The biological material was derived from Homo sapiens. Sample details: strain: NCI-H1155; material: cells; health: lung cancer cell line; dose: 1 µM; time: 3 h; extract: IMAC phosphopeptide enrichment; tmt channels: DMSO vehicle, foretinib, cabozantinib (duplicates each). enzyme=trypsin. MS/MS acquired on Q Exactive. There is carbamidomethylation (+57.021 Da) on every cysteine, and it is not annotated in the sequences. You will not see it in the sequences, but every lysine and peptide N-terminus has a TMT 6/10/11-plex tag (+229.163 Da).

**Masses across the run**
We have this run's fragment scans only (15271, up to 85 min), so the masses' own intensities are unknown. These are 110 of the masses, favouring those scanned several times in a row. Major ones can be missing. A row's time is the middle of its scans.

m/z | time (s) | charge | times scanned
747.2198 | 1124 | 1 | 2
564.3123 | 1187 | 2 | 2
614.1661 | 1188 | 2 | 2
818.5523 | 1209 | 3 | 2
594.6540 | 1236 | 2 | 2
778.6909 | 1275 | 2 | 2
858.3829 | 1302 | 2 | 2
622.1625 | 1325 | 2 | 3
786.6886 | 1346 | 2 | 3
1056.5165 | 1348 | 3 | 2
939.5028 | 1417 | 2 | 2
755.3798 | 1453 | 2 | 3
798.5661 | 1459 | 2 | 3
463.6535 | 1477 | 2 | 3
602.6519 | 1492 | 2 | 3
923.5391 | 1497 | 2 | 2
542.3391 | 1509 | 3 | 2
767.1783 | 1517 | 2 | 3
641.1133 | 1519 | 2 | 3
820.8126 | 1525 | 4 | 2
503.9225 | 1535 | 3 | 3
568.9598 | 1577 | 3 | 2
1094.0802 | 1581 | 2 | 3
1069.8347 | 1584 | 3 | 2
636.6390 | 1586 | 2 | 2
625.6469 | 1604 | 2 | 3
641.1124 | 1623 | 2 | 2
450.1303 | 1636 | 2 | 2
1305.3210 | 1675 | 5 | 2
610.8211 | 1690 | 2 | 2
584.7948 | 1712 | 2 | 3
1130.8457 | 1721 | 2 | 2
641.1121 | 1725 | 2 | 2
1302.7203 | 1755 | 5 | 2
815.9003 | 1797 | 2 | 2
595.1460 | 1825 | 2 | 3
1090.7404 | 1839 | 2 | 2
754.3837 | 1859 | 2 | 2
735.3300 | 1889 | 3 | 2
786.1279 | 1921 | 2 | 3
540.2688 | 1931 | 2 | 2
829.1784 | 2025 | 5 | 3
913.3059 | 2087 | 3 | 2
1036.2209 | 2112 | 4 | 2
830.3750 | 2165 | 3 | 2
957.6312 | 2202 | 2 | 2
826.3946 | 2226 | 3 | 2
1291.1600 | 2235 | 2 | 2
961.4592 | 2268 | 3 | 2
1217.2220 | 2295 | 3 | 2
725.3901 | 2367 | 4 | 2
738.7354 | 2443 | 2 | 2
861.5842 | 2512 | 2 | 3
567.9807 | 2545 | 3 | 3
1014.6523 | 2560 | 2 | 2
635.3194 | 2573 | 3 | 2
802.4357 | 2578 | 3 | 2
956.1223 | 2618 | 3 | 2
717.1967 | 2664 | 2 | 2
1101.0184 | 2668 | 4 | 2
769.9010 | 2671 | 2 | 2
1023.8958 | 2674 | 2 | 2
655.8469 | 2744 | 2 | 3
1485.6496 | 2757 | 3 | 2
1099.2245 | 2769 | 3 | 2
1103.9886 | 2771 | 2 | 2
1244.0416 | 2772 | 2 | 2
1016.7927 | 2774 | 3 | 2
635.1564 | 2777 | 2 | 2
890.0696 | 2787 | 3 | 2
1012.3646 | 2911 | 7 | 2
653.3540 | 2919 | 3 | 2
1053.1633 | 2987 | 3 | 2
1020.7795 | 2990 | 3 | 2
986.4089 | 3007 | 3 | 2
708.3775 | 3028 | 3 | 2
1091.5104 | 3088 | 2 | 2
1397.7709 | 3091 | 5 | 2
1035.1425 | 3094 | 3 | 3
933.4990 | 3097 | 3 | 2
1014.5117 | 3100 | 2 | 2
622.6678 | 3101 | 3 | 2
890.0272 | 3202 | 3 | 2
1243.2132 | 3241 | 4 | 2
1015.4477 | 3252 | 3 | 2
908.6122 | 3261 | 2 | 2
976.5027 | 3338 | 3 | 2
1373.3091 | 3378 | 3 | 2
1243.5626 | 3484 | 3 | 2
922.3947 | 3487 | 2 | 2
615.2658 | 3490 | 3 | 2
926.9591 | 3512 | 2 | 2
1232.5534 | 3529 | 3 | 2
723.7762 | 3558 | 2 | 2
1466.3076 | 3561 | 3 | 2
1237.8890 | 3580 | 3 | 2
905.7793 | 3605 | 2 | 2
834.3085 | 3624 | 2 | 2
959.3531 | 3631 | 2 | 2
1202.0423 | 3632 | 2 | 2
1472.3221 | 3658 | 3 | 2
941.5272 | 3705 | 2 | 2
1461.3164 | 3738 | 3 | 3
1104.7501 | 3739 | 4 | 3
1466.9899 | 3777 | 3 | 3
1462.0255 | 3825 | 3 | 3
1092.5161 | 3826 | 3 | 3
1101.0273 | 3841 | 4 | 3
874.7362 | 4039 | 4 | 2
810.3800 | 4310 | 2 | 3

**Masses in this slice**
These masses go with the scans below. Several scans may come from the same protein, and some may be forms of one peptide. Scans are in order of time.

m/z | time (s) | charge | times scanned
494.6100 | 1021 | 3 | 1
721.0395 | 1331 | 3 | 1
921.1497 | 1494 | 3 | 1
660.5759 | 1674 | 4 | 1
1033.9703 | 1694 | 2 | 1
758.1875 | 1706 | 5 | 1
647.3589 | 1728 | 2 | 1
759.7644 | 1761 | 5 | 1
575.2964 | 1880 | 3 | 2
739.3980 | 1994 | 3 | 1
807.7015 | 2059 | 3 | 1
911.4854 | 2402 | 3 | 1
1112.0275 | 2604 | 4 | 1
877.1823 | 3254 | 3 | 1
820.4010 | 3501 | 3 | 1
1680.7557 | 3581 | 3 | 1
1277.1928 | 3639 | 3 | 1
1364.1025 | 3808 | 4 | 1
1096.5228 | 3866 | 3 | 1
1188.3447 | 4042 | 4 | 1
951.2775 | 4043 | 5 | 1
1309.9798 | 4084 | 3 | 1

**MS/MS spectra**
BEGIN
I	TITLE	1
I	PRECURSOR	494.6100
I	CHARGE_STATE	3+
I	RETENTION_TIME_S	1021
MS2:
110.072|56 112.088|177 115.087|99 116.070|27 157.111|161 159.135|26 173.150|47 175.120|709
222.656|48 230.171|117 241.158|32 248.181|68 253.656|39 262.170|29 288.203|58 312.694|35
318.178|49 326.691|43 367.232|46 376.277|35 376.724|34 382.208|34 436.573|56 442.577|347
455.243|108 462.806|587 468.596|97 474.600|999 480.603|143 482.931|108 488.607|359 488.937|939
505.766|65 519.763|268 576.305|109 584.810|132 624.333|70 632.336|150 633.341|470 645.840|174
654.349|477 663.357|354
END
Assignments: 488.937 -> precursor-NH3+++, 175.120 -> y1, 488.607 -> precursor-H2O+++, 519.763 -> b6++, 112.088 -> Imm-R-NH3, 645.840 -> b8-NH3++, 230.171 -> cleaved tag, 576.305 -> b7++, 455.243 -> b5++, 110.072 -> Imm-H, 318.178 -> b3-NH3++, 222.656 -> y3++, 367.232 -> b1, 326.691 -> b3++, 253.656 -> b2-NH3++, 382.208 -> b4-NH3++, 262.170 -> b2++
Putative peptide: HREQEELRR, 98%

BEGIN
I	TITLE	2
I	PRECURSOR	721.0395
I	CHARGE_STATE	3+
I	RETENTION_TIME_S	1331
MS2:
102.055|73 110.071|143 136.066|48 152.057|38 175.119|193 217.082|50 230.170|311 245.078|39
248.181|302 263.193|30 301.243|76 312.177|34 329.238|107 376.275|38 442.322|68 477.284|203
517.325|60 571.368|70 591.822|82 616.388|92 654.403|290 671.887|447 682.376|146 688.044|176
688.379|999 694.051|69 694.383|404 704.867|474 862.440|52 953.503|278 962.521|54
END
Assignments: 688.379 -> precursor-H3PO4+++ M+1, 704.867 -> y9++, 230.170 -> cleaved tag, 654.403 -> b4-H3PO4, 477.284 -> y5++, 175.119 -> y1, 688.044 -> precursor-H3PO4+++, 110.071 -> Imm-H, 329.238 -> b1, 591.822 -> y7++, 301.243 -> a1, 102.055 -> Imm-E, 571.368 -> b3, 442.322 -> b2, 312.177 -> y2
Putative peptide: VIET(+79.97)PENDFKHHR isolated at M+1, 99%

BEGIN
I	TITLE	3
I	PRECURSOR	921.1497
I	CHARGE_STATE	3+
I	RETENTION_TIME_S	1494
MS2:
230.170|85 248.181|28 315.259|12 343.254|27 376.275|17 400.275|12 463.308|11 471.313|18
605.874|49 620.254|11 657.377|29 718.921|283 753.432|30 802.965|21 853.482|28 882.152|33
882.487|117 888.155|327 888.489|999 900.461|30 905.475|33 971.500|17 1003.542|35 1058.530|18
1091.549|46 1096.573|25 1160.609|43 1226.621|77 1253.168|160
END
Assignments: 888.489 -> precursor-H3PO4+++ M+1, 888.155 -> precursor-H3PO4+++, 718.921 -> y9++, 230.170 -> cleaved tag, 1226.621 -> b12-H3PO4, 605.874 -> y7++, 1160.609 -> y20-H3PO4++, 1003.542 -> y16-H3PO4++, 753.432 -> y10-H3PO4++, 900.461 -> b8, 657.377 -> b5, 853.482 -> y6, 343.254 -> b1, 1096.573 -> y18-H3PO4++, 802.965 -> y11-H3PO4++, 471.313 -> b3, 1058.530 -> b10, 376.275 -> y1, 971.500 -> b9, 400.275 -> b2, 315.259 -> a1, 463.308 -> y2
Putative peptide: LGAGEGGEASVS(+79.97)PEKTSTTSK isolated at M+1, 99%

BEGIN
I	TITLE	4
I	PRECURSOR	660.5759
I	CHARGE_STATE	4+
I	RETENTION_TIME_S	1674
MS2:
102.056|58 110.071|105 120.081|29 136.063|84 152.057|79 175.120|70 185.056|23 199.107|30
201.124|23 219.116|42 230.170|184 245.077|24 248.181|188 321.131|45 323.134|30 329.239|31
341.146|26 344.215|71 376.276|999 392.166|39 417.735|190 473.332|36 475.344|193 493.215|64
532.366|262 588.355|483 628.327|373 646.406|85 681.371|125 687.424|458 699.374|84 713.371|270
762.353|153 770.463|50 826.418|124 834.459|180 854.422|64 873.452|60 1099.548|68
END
Assignments: 376.276 -> y1, 588.355 -> b4, 687.424 -> b5, 713.371 -> b12-H3PO4++, 532.366 -> y3, 475.344 -> y2, 230.170 -> cleaved tag, 834.459 -> b6, 762.353 -> b12++, 826.418 -> b14-H3PO4++, 110.071 -> Imm-H, 646.406 -> y4, 1099.548 -> y8-NH3, 854.422 -> y14-H3PO4++, 873.452 -> y6-NH3, 102.056 -> Imm-E, 770.463 -> b6-CH4SO, 323.134 -> internal NPE-H2O, 341.146 -> internal NPE, 245.077 -> internal ED, 201.124 -> internal VT
Putative peptide: STIGVM(+15.99)VTAS(+79.97)HNPEEDNGVK, 60% or STIGVM(+15.99)VT(+79.97)ASHNPEEDNGVK, 30%
Localization is not certain.

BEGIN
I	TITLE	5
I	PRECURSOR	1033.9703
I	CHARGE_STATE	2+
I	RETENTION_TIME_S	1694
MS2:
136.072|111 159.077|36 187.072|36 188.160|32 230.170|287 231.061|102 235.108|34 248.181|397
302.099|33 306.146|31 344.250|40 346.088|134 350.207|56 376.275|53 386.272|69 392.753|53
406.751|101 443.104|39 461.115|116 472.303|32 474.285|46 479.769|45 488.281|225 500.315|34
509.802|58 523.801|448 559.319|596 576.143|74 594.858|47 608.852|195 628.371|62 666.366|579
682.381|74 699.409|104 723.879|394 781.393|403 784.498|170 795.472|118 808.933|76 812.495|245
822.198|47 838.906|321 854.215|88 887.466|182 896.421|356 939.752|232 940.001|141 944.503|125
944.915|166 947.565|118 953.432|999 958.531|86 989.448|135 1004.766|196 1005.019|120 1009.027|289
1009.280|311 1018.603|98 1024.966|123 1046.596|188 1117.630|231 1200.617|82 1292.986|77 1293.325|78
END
Assignments: 559.319 -> b8++, 666.366 -> b10++, 781.393 -> b12++, 723.879 -> b11++, 896.421 -> b14++, 838.906 -> b13++, 230.170 -> cleaved tag, 812.495 -> b5, 1117.630 -> b8, 608.852 -> b9++, 1046.596 -> b7, 784.498 -> a5, 989.448 -> b16++, 346.088 -> internal DDD, 1024.966 -> precursor-H2O++, 795.472 -> b5-NH3, 461.115 -> internal DDDD, 699.409 -> b4, 231.061 -> internal DD, 1018.603 -> a7, 958.531 -> b6-NH3, 682.381 -> b4-NH3, 386.272 -> b1, 628.371 -> b3, 187.072 -> internal DA, 159.077 -> internal DA-CO, 500.315 -> b2, 235.108 -> internal YA, 302.099 -> internal DDA, 306.146 -> internal YAA
Putative peptide: RNQAIYAAVDDDDDDAA, 99%

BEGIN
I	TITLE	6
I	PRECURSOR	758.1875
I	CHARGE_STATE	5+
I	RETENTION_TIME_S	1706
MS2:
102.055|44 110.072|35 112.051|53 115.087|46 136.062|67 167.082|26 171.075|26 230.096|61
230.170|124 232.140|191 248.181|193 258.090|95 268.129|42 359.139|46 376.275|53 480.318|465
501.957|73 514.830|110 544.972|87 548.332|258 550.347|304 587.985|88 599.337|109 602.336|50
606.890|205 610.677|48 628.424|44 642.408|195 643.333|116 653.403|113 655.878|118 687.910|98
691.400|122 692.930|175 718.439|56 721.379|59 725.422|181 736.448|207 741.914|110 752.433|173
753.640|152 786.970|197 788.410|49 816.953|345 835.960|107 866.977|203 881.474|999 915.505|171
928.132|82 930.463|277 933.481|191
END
Assignments: 881.474 -> b11-H3PO4++, 480.318 -> b2, 816.953 -> b10-H3PO4++, 550.347 -> y6-H3PO4++, 930.463 -> b11++, 548.332 -> b5++, 736.448 -> y10-H3PO4++, 606.890 -> y7-H3PO4++, 866.977 -> y12-H3PO4++, 786.970 -> y11-H3PO4++, 642.408 -> y8-H3PO4++, 692.930 -> y9-H3PO4++, 752.433 -> b9-H3PO4++, 915.505 -> y13-H3PO4++, 230.170 -> cleaved tag, 691.400 -> y8++, 655.878 -> y7++, 643.333 -> y13+++, 653.403 -> b7++, 741.914 -> y9++, 514.830 -> y5-H3PO4++, 599.337 -> y6++, 835.960 -> y11++, 687.910 -> b8-H3PO4++, 258.090 -> internal PC, 230.096 -> internal PC-CO, 376.275 -> y1, 359.139 -> internal PCT, 102.055 -> Imm-E, 110.072 -> Imm-H
Putative peptide: HIKEEPLS(+79.97)EEEPCTSTAIAS(+79.97)PEKK, 99%

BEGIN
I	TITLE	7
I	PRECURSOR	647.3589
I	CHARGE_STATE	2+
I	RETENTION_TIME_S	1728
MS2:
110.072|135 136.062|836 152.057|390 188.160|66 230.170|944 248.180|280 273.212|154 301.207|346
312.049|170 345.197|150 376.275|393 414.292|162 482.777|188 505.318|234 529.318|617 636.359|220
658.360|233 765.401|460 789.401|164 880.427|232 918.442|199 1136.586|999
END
Assignments: 230.170 -> cleaved tag, 529.318 -> b3, 765.401 -> y4, 376.275 -> y1, 301.207 -> b1, 505.318 -> y2, 658.360 -> b4, 880.427 -> y5, 636.359 -> y3, 918.442 -> b6, 789.401 -> b5, 414.292 -> b2, 273.212 -> a1
Putative peptide: ALDEMEK, 99%

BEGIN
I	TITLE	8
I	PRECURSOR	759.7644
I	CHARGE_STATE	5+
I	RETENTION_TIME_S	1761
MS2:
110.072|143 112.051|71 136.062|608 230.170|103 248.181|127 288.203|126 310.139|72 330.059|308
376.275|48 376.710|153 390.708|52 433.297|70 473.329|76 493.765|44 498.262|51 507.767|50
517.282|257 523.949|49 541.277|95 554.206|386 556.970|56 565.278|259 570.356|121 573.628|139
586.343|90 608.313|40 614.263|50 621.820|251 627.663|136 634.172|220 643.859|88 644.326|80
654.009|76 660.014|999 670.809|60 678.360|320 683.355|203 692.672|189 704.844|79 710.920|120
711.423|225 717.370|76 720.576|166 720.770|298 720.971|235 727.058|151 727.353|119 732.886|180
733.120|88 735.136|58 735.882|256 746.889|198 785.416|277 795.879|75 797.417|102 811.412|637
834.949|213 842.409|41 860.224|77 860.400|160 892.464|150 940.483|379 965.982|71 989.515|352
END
Assignments: 811.412 -> b13-H3PO4++, 989.515 -> y14-H3PO4++, 678.360 -> b11-H3PO4++, 785.416 -> y10-H3PO4++, 565.278 -> b9-H3PO4++, 517.282 -> b3, 735.882 -> y9-H3PO4++, 621.820 -> b10-H3PO4++, 834.949 -> y11-H3PO4++, 683.355 -> b5-H3PO4, 746.889 -> b12-H3PO4++, 692.672 -> y14+++, 860.400 -> b13++, 892.464 -> y12-H3PO4++, 110.072 -> Imm-H, 570.356 -> y3, 727.353 -> b11++, 230.170 -> cleaved tag, 586.343 -> y6++, 643.859 -> y7++, 795.879 -> b12++, 310.139 -> internal PPD, 965.982 -> b16-H3PO4++, 433.297 -> y2, 670.809 -> b10++, 614.263 -> b9++, 507.767 -> b8-H3PO4++, 376.275 -> y1
Putative peptide: TGEPS(+79.97)PPHDILHEPPDVVS(+79.97)DDEKDHGK, 99%

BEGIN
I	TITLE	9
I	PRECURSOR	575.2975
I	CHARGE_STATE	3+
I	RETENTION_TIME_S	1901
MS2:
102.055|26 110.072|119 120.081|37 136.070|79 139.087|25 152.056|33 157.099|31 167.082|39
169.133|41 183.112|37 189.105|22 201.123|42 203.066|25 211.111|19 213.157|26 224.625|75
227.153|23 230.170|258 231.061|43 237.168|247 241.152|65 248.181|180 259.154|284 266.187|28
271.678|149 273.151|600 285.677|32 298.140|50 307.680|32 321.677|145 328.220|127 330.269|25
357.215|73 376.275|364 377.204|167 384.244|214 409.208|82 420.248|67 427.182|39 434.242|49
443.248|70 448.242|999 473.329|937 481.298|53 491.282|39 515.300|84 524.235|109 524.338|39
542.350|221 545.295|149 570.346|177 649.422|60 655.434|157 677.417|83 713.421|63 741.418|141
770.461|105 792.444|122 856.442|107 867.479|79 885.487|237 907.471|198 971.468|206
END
Assignments: 448.242 -> b2, 473.329 -> y2, 376.275 -> y1, 230.170 -> cleaved tag, 237.168 -> y2++, 885.487 -> y6-H3PO4, 542.350 -> y3-H3PO4, 384.244 -> b2-CH4SO, 971.468 -> b7, 907.471 -> b7-CH4SO, 377.204 -> b1, 655.434 -> y4-H3PO4, 545.295 -> b3, 271.678 -> y3-H3PO4++, 741.418 -> b5, 328.220 -> y4-H3PO4++, 792.444 -> b6-CH4SO, 524.235 -> internal PPVDD, 856.442 -> b6, 770.461 -> y5-H3PO4, 677.417 -> b5-CH4SO, 409.208 -> internal PPVD, 443.248 -> y6-H3PO4++, 420.248 -> a2, 713.421 -> a5, 481.298 -> b3-CH4SO, 231.061 -> internal DD, 427.182 -> internal PVDD, 203.066 -> internal DD-CO
Putative peptide: M(+15.99)APPVDDLS(+79.97)PK, 99%

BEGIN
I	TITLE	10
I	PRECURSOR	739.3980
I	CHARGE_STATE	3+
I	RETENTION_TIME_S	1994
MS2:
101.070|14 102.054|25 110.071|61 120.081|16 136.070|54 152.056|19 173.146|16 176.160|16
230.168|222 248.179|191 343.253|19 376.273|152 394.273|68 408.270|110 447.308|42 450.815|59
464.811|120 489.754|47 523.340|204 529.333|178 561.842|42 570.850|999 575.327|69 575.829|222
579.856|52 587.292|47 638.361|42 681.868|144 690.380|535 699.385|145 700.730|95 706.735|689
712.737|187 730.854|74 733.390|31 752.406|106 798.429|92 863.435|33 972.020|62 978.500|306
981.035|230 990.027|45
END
Assignments: 570.850 -> b6-H3PO4++, 706.735 -> precursor-H3PO4+++, 978.500 -> y6, 230.168 -> cleaved tag, 523.340 -> y2, 529.333 -> b5++, 376.273 -> y1, 464.811 -> b4++, 408.270 -> b3++, 752.406 -> y4, 798.429 -> b10-H3PO4++, 489.754 -> y6++, 638.361 -> y3, 863.435 -> y5-H2O, 733.390 -> precursor-H2O+++, 102.054 -> Imm-E, 120.081 -> Imm-F
Putative peptide: EKVIET(+79.97)PENDFK, 99%

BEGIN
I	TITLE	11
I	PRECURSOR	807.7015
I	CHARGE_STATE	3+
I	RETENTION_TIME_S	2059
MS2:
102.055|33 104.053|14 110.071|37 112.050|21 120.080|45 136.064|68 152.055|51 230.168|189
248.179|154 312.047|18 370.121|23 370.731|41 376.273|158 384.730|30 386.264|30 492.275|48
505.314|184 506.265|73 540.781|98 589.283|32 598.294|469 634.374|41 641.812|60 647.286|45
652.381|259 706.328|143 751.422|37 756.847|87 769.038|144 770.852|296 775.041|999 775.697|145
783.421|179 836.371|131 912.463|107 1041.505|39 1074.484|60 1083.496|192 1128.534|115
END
Assignments: 775.041 -> precursor-H3PO4+++, 598.294 -> b10-H3PO4++, 770.852 -> b13-H3PO4++, 652.381 -> y3, 230.168 -> cleaved tag, 505.314 -> y2, 783.421 -> y4, 376.273 -> y1, 706.328 -> b12-H3PO4++, 836.371 -> b14-H3PO4++, 1128.534 -> y7, 912.463 -> y5, 540.781 -> b9-H3PO4++, 506.265 -> b8++, 641.812 -> b11-H3PO4++, 647.286 -> b10++, 120.080 -> Imm-F, 634.374 -> y3-H2O, 1041.505 -> y6, 751.422 -> b5-NH3, 102.055 -> Imm-E, 384.730 -> b5++, 386.264 -> b1, 104.053 -> Imm-M
Putative peptide: REGPVGGES(+79.97)DSEEMFEK, 99%

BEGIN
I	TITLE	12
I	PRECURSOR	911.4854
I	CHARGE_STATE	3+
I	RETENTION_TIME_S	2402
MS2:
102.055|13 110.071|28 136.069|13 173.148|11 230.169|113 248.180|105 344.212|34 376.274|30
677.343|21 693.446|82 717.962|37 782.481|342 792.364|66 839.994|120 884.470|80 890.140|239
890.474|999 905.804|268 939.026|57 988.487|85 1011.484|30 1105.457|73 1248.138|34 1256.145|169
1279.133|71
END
Assignments: 782.481 -> y9++, 905.804 -> precursor-NH3+++, 890.140 -> precursor-CH4SO+++, 839.994 -> y10++, 230.169 -> cleaved tag, 693.446 -> y4, 1105.457 -> b8-CH4SO, 792.364 -> b5, 717.962 -> y8++, 344.212 -> b1, 1011.484 -> b13-H2O++, 376.274 -> y1, 677.343 -> b4, 102.055 -> Imm-E
Putative peptide: NFGEDM(+15.99)DDERLKDLFGK, 90%

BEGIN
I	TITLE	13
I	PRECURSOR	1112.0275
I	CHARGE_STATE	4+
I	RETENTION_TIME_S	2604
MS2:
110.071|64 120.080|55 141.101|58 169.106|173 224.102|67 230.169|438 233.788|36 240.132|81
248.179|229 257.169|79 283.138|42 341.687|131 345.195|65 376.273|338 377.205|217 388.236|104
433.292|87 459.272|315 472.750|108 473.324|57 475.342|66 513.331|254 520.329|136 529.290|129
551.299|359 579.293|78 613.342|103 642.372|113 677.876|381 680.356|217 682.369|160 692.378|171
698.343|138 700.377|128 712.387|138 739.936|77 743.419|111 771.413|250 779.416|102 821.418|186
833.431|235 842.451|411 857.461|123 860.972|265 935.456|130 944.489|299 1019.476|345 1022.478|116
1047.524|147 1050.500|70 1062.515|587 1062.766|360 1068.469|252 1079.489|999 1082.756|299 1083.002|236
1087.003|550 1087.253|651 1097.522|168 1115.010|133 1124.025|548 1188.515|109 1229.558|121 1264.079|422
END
Assignments: 1124.025 -> b17++, 230.169 -> cleaved tag, 1264.079 -> b20-H3PO4++, 677.876 -> y10++, 551.299 -> a3, 376.273 -> y1, 944.489 -> y6, 860.972 -> y14-H3PO4++, 513.331 -> y2, 821.418 -> b5, 692.378 -> b4, 712.387 -> y11-H3PO4++, 1115.010 -> b17-H2O++, 935.456 -> b6, 529.290 -> y7++, 857.461 -> y5, 642.372 -> y3, 743.419 -> y4, 472.750 -> y6++, 257.169 -> y2++, 579.293 -> b3, 345.195 -> b1, 110.071 -> Imm-H, 120.080 -> Imm-F
Putative peptide: DSFIENSSSNCTSGSSKPNS(+79.97)PSIS(+79.97)PSILSNTEHK isolated at M+2, 65% or DSFIENSS(+79.97)SNCTSGSSKPNSPSIS(+79.97)PSILSNTEHK isolated at M+2, 10% or DSFIENSSS(+79.97)NCTSGSSKPNSPSIS(+79.97)PSILSNTEHK isolated at M+2, 5%
Localization is not certain.

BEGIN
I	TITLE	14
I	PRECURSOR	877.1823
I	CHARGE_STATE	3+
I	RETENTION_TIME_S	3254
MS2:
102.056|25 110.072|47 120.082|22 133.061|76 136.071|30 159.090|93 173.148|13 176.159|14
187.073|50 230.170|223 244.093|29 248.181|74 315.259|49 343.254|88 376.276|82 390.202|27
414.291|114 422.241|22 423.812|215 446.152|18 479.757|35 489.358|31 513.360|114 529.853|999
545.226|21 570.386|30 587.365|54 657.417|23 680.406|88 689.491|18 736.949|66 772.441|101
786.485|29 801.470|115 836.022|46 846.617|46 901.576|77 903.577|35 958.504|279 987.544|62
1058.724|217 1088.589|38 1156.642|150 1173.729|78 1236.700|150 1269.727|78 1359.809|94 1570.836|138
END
Assignments: 529.853 -> y5++, 958.504 -> b8, 230.170 -> cleaved tag, 423.812 -> y3++, 1156.642 -> b10, 1570.836 -> b13, 414.291 -> b2, 513.360 -> b3, 772.441 -> b6, 1359.809 -> y7, 159.090 -> Imm-W, 343.254 -> b1, 680.406 -> y7++, 376.276 -> y1, 1173.729 -> y6, 1269.727 -> b11, 736.949 -> y8++, 587.365 -> y6++, 187.073 -> internal DA, 315.259 -> a1, 836.022 -> y10++, 846.617 -> y3, 489.358 -> y2, 570.386 -> b4, 786.485 -> y9++, 657.417 -> b5
Putative peptide: IAVGSDADVVIWDPDKLK isolated at M+1, 99%

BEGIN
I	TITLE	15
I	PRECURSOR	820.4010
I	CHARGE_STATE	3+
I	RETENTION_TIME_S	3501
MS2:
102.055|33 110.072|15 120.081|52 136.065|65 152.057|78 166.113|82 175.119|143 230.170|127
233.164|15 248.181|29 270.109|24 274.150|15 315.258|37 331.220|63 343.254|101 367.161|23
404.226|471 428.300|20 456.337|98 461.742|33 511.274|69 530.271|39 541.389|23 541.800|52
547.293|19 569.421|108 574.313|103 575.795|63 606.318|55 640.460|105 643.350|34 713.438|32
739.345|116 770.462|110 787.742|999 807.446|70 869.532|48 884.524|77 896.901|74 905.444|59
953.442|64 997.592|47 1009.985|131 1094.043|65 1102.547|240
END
Assignments: 787.742 -> precursor-H3PO4+++, 404.226 -> y6++, 175.119 -> y1, 1009.985 -> y17-H3PO4++, 230.170 -> cleaved tag, 739.345 -> y12-H3PO4++, 569.421 -> b3, 640.460 -> b4, 343.254 -> b1, 456.337 -> b2, 166.113 -> y2++, 884.524 -> b6, 896.901 -> y15-H3PO4++, 807.446 -> y6, 511.274 -> y8++, 1094.043 -> b17-H3PO4++, 953.442 -> y16-H3PO4++, 575.795 -> y9++, 331.220 -> y2, 905.444 -> y7-NH3, 120.081 -> Imm-F, 530.271 -> y4-NH3, 315.258 -> a1, 643.350 -> y5-NH3, 461.742 -> y7++, 102.055 -> Imm-E, 547.293 -> y4, 274.150 -> y4++
Putative peptide: LLLAEDS(+79.97)EEEVDFLSERR, 99%

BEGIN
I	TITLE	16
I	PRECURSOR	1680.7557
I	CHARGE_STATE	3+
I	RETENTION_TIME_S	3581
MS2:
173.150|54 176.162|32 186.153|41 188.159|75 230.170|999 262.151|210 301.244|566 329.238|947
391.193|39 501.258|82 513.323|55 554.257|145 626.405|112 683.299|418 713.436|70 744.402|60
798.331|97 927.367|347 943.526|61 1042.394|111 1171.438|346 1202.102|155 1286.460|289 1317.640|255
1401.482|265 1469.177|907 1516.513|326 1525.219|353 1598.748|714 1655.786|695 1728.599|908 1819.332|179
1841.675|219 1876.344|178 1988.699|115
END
Assignments: 230.170 -> cleaved tag, 329.238 -> b1, 1728.599 -> y14, 301.244 -> a1, 683.299 -> y5, 927.367 -> y7, 1171.438 -> y9, 1516.513 -> y12, 1286.460 -> y10, 1401.482 -> y11, 1317.640 -> b19++, 1841.675 -> y15, 262.151 -> y2, 554.257 -> y4, 626.405 -> b4, 1042.394 -> y8, 798.331 -> y6, 713.436 -> b5, 943.526 -> b7, 513.323 -> b3, 391.193 -> y3
Putative peptide: VPSISTETEEEEVKEEETETSDLFLPDDDDEDEDEYESR isolated at M+2, 99%

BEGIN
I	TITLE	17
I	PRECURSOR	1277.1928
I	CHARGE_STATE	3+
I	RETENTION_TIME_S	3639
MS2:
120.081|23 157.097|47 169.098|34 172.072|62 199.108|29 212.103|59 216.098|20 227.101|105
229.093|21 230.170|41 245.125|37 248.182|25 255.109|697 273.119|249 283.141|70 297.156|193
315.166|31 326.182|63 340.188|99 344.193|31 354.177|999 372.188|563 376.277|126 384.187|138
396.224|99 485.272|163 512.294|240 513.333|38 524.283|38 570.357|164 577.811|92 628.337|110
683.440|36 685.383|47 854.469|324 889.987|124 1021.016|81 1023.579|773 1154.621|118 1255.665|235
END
Assignments: 1023.579 -> y7, 512.294 -> y7++, 570.357 -> y3, 376.277 -> y1, 1154.621 -> y8, 340.188 -> internal PEI, 577.811 -> y8++, 230.170 -> cleaved tag, 513.333 -> y2, 683.440 -> y4, 120.081 -> Imm-F
Putative peptide: GDM(+15.99)S(+79.97)DEDDENEFFDAPEIIT(+79.97)MPENLGHK, 60%

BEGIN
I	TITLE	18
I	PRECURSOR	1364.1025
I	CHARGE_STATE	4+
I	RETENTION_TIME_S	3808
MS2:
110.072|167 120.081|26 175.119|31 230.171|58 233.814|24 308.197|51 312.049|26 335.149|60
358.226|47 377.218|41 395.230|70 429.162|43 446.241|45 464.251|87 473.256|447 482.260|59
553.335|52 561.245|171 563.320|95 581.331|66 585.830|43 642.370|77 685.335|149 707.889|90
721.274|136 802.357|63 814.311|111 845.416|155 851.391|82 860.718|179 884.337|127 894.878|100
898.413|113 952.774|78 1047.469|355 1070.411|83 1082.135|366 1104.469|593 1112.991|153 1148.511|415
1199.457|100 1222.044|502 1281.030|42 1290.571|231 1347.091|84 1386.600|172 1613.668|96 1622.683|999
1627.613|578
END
Assignments: 1104.469 -> y18++, 1627.613 -> y12, 1222.044 -> b16++, 473.256 -> b2, 1148.511 -> b15++, 1047.469 -> b13++, 1290.571 -> b17++, 860.718 -> b17+++, 561.245 -> y4, 110.072 -> Imm-H, 845.416 -> b10++, 1112.991 -> b14++, 685.335 -> b4, 721.274 -> y5, 884.337 -> y6, 898.413 -> b18+++, 814.311 -> y12++, 1199.457 -> y8, 707.889 -> b8++, 1070.411 -> y7, 952.774 -> b19+++, 642.370 -> b7++, 395.230 -> internal PPLS, 581.331 -> internal PPLSSV, 335.149 -> y2, 482.260 -> internal PPLSS, 230.171 -> cleaved tag, 308.197 -> internal PPL, 358.226 -> b1, 429.162 -> internal PSED, 585.830 -> b6++, 175.119 -> y1, 120.081 -> Imm-F
Putative peptide: QDPDKQLMCDECDMAFHIYCLDPPLSSVPSEDEWYCPECR isolated at M+2, 99%

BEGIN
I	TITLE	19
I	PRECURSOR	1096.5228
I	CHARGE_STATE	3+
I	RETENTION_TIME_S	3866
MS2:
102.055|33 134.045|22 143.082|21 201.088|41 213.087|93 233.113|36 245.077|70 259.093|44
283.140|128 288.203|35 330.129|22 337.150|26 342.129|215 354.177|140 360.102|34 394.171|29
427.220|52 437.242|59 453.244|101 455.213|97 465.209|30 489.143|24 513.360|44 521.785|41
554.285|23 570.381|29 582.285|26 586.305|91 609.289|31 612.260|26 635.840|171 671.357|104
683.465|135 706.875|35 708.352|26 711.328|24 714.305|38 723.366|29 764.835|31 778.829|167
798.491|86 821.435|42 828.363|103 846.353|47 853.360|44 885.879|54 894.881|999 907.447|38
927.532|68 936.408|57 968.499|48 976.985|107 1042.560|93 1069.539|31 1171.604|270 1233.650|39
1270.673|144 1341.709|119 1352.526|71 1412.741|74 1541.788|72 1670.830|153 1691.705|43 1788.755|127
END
Assignments: 968.499 -> b6, 821.435 -> b5, 1233.650 -> y10, 288.203 -> y2, 102.055 -> Imm-E, 1069.539 -> b7, 723.366 -> y12++, 708.352 -> b4
Putative peptide: SYNNIFTTSNEEPDPDPVQELTYDLR isolated at M+1, 60% or SYNNIFTTSN(+0.98)EEPDPDPVQELTYDLR, 15%
The 1 Da shift has two readings: isotope or deamidation.

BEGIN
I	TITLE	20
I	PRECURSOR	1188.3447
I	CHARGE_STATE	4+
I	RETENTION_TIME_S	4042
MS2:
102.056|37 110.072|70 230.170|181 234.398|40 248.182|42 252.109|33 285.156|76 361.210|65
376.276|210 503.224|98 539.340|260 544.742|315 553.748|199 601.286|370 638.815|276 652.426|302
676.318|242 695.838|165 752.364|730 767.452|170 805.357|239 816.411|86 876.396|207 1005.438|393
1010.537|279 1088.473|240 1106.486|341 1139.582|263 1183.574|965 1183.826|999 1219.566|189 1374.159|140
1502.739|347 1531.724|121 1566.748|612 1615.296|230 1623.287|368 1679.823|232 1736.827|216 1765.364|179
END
Assignments: 1183.826 -> precursor-NH3++++, 1183.574 -> precursor-H2O++++, 1005.438 -> b7, 1502.739 -> y21++, 1106.486 -> b8, 652.426 -> y3, 1010.537 -> y6, 638.815 -> y8++, 1139.582 -> y7, 539.340 -> y2, 676.318 -> b4, 1088.473 -> b8-H2O, 805.357 -> b5, 1615.296 -> y23-NH3++, 376.276 -> y1, 876.396 -> b6, 1219.566 -> b9, 230.170 -> cleaved tag, 767.452 -> y4, 695.838 -> y9++, 816.411 -> y11++, 285.156 -> internal IGN, 110.072 -> Imm-H, 361.210 -> b1, 102.056 -> Imm-E, 252.109 -> internal NH
Putative peptide: MAEDEAETIGNLIEECGGLEKIEQLQNHENEDIYK isolated at M+1, 95%

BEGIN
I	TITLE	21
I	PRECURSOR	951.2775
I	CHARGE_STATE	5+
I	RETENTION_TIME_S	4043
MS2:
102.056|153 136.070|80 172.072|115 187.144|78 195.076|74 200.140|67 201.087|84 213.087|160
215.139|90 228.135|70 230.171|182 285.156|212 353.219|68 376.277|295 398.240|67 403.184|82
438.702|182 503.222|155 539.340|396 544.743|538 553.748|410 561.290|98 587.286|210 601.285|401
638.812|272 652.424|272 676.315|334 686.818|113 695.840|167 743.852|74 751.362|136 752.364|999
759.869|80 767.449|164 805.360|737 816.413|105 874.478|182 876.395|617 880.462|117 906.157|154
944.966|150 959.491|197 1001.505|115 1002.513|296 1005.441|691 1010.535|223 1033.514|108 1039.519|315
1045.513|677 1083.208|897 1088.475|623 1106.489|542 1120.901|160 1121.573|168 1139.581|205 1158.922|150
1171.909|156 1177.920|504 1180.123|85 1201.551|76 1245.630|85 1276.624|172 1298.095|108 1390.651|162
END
Assignments: 805.360 -> b5, 1005.441 -> b7, 1088.475 -> b8-H2O, 876.395 -> b6, 1106.489 -> b8, 539.340 -> y2, 676.315 -> b4, 376.277 -> y1, 652.424 -> y3, 1010.535 -> y6, 285.156 -> internal IGN, 1139.581 -> y7, 230.171 -> cleaved tag, 1276.624 -> y8, 1121.573 -> y7-H2O, 695.840 -> y9++, 767.449 -> y4, 1390.651 -> b11, 102.056 -> Imm-E, 944.966 -> y13++, 751.362 -> y10-NH3++, 172.072 -> internal GN, 1001.505 -> y14++, 816.413 -> y11++, 561.290 -> b3, 215.139 -> internal TI, 1180.123 -> y15++, 201.087 -> internal AE, 759.869 -> y10++, 187.144 -> internal TI-CO, 1201.551 -> b9-H2O, 228.135 -> internal NL, 200.140 -> internal NL-CO, 398.240 -> internal IGNL
Putative peptide: MAEDEAETIGNLIEECGGLEKIEQLQNHENEDIYK isolated at M+3, 98%

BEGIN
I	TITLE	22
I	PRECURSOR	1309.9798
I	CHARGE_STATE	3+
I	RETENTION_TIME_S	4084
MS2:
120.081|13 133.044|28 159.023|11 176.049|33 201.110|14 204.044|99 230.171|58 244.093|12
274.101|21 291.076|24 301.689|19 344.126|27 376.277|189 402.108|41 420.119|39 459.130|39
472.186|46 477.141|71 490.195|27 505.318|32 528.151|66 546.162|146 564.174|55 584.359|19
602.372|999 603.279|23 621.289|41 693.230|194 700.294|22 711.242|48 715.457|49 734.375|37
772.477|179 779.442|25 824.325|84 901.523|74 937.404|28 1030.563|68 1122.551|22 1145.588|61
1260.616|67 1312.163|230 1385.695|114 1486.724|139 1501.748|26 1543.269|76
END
Assignments: 602.372 -> y3, 1312.163 -> y21++, 376.277 -> y1, 772.477 -> y5, 1385.695 -> y22++, 901.523 -> y6, 1030.563 -> y7, 1260.616 -> y9, 1145.588 -> y8, 230.171 -> cleaved tag, 715.457 -> y4, 472.186 -> internal PMDQ, 505.318 -> y2, 344.126 -> internal PMD, 1501.748 -> y11, 779.442 -> b12-H3PO4++, 700.294 -> internal PMDQLD, 301.689 -> y3++, 584.359 -> y3-H2O, 120.081 -> Imm-F, 244.093 -> internal DQ
Putative peptide: EGS(+79.97)FLLTTFPRPVTVEPMDQLDDEEGLPEK, 50% or EGSFLLT(+79.97)TFPRPVTVEPMDQLDDEEGLPEK, 30% or EGSFLLTT(+79.97)FPRPVTVEPMDQLDDEEGLPEK, 15%
Localization is not certain.

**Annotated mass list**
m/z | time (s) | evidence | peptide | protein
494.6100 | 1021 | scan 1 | HREQEELRR | PSPC1
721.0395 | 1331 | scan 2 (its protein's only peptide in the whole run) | VIET(+79.97)PENDFKHHR isolated at M+1 | NSRP1 (rests on one peptide)
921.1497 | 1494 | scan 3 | LGAGEGGEASVS(+79.97)PEKTSTTSK isolated at M+1 | TCOF1
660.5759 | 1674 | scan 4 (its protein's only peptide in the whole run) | STIGVM(+15.99)VTAS(+79.97)HNPEEDNGVK (site uncertain) | PGM3 (rests on one peptide)
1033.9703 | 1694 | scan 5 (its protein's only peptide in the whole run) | RNQAIYAAVDDDDDDAA | DBR1 (rests on one peptide)
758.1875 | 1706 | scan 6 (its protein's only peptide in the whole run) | HIKEEPLS(+79.97)EEEPCTSTAIAS(+79.97)PEKK | NOP58 (rests on one peptide)
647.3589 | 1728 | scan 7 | ALDEMEK | PSPC1
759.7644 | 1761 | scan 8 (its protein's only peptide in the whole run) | TGEPS(+79.97)PPHDILHEPPDVVS(+79.97)DDEKDHGK | RALBP1 (rests on one peptide)
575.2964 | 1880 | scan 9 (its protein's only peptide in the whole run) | M(+15.99)APPVDDLS(+79.97)PK | PHF3 (rests on one peptide)
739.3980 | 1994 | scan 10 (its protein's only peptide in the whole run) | EKVIET(+79.97)PENDFK | NSRP1 (rests on one peptide)
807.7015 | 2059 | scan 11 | REGPVGGES(+79.97)DSEEMFEK | MTCL1
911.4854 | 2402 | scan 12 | NFGEDM(+15.99)DDERLKDLFGK | PABPC1 (or a close relative)
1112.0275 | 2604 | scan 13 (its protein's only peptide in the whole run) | DSFIENSSSNCTSGSSKPNS(+79.97)PSIS(+79.97)PSILSNTEHK isolated at M+2 (uncertain) | ATXN2, if the peptide is right (rests on one peptide)
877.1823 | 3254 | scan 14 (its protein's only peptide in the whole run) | IAVGSDADVVIWDPDKLK isolated at M+1 | CRMP1 (rests on one peptide)
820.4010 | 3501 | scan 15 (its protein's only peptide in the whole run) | LLLAEDS(+79.97)EEEVDFLSERR | MDC1 (rests on one peptide)
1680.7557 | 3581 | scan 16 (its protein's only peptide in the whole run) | VPSISTETEEEEVKEEETETSDLFLPDDDDEDEDEYESR isolated at M+2 | RBM27 (rests on one peptide)
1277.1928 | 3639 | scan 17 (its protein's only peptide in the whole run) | GDM(+15.99)S(+79.97)DEDDENEFFDAPEIIT(+79.97)MPENLGHK (uncertain) | OSBP, if the peptide is right (rests on one peptide)
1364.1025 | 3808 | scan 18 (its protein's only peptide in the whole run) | QDPDKQLMCDECDMAFHIYCLDPPLSSVPSEDEWYCPECR isolated at M+2 | UHRF1 (rests on one peptide)
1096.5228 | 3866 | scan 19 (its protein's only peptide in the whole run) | SYNNIFTTSNEEPDPDPVQELTYDLR isolated at M+1 (uncertain) | WDR11, if the peptide is right (rests on one peptide)
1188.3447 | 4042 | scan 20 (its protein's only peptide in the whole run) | MAEDEAETIGNLIEECGGLEKIEQLQNHENEDIYK isolated at M+1 | KPNA4 (rests on one peptide)
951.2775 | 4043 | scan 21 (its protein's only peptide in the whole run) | MAEDEAETIGNLIEECGGLEKIEQLQNHENEDIYK isolated at M+3 | KPNA4 (rests on one peptide)
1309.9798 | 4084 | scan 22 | EGS(+79.97)FLLTTFPRPVTVEPMDQLDDEEGLPEK (site uncertain) | NONO

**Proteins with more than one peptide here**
- Scans 1 and 7: 2 peptides of Paraspeckle component 1 (PSPC1, Q8WXF1). These scans cover residues 281-287 and 366-374 of its 523 residues.
- Scans 2 and 10: 2 peptides of Nuclear speckle splicing regulatory protein 1 (NSRP1, Q9H0G5). These scans cover residues 270-284 of its 558 residues.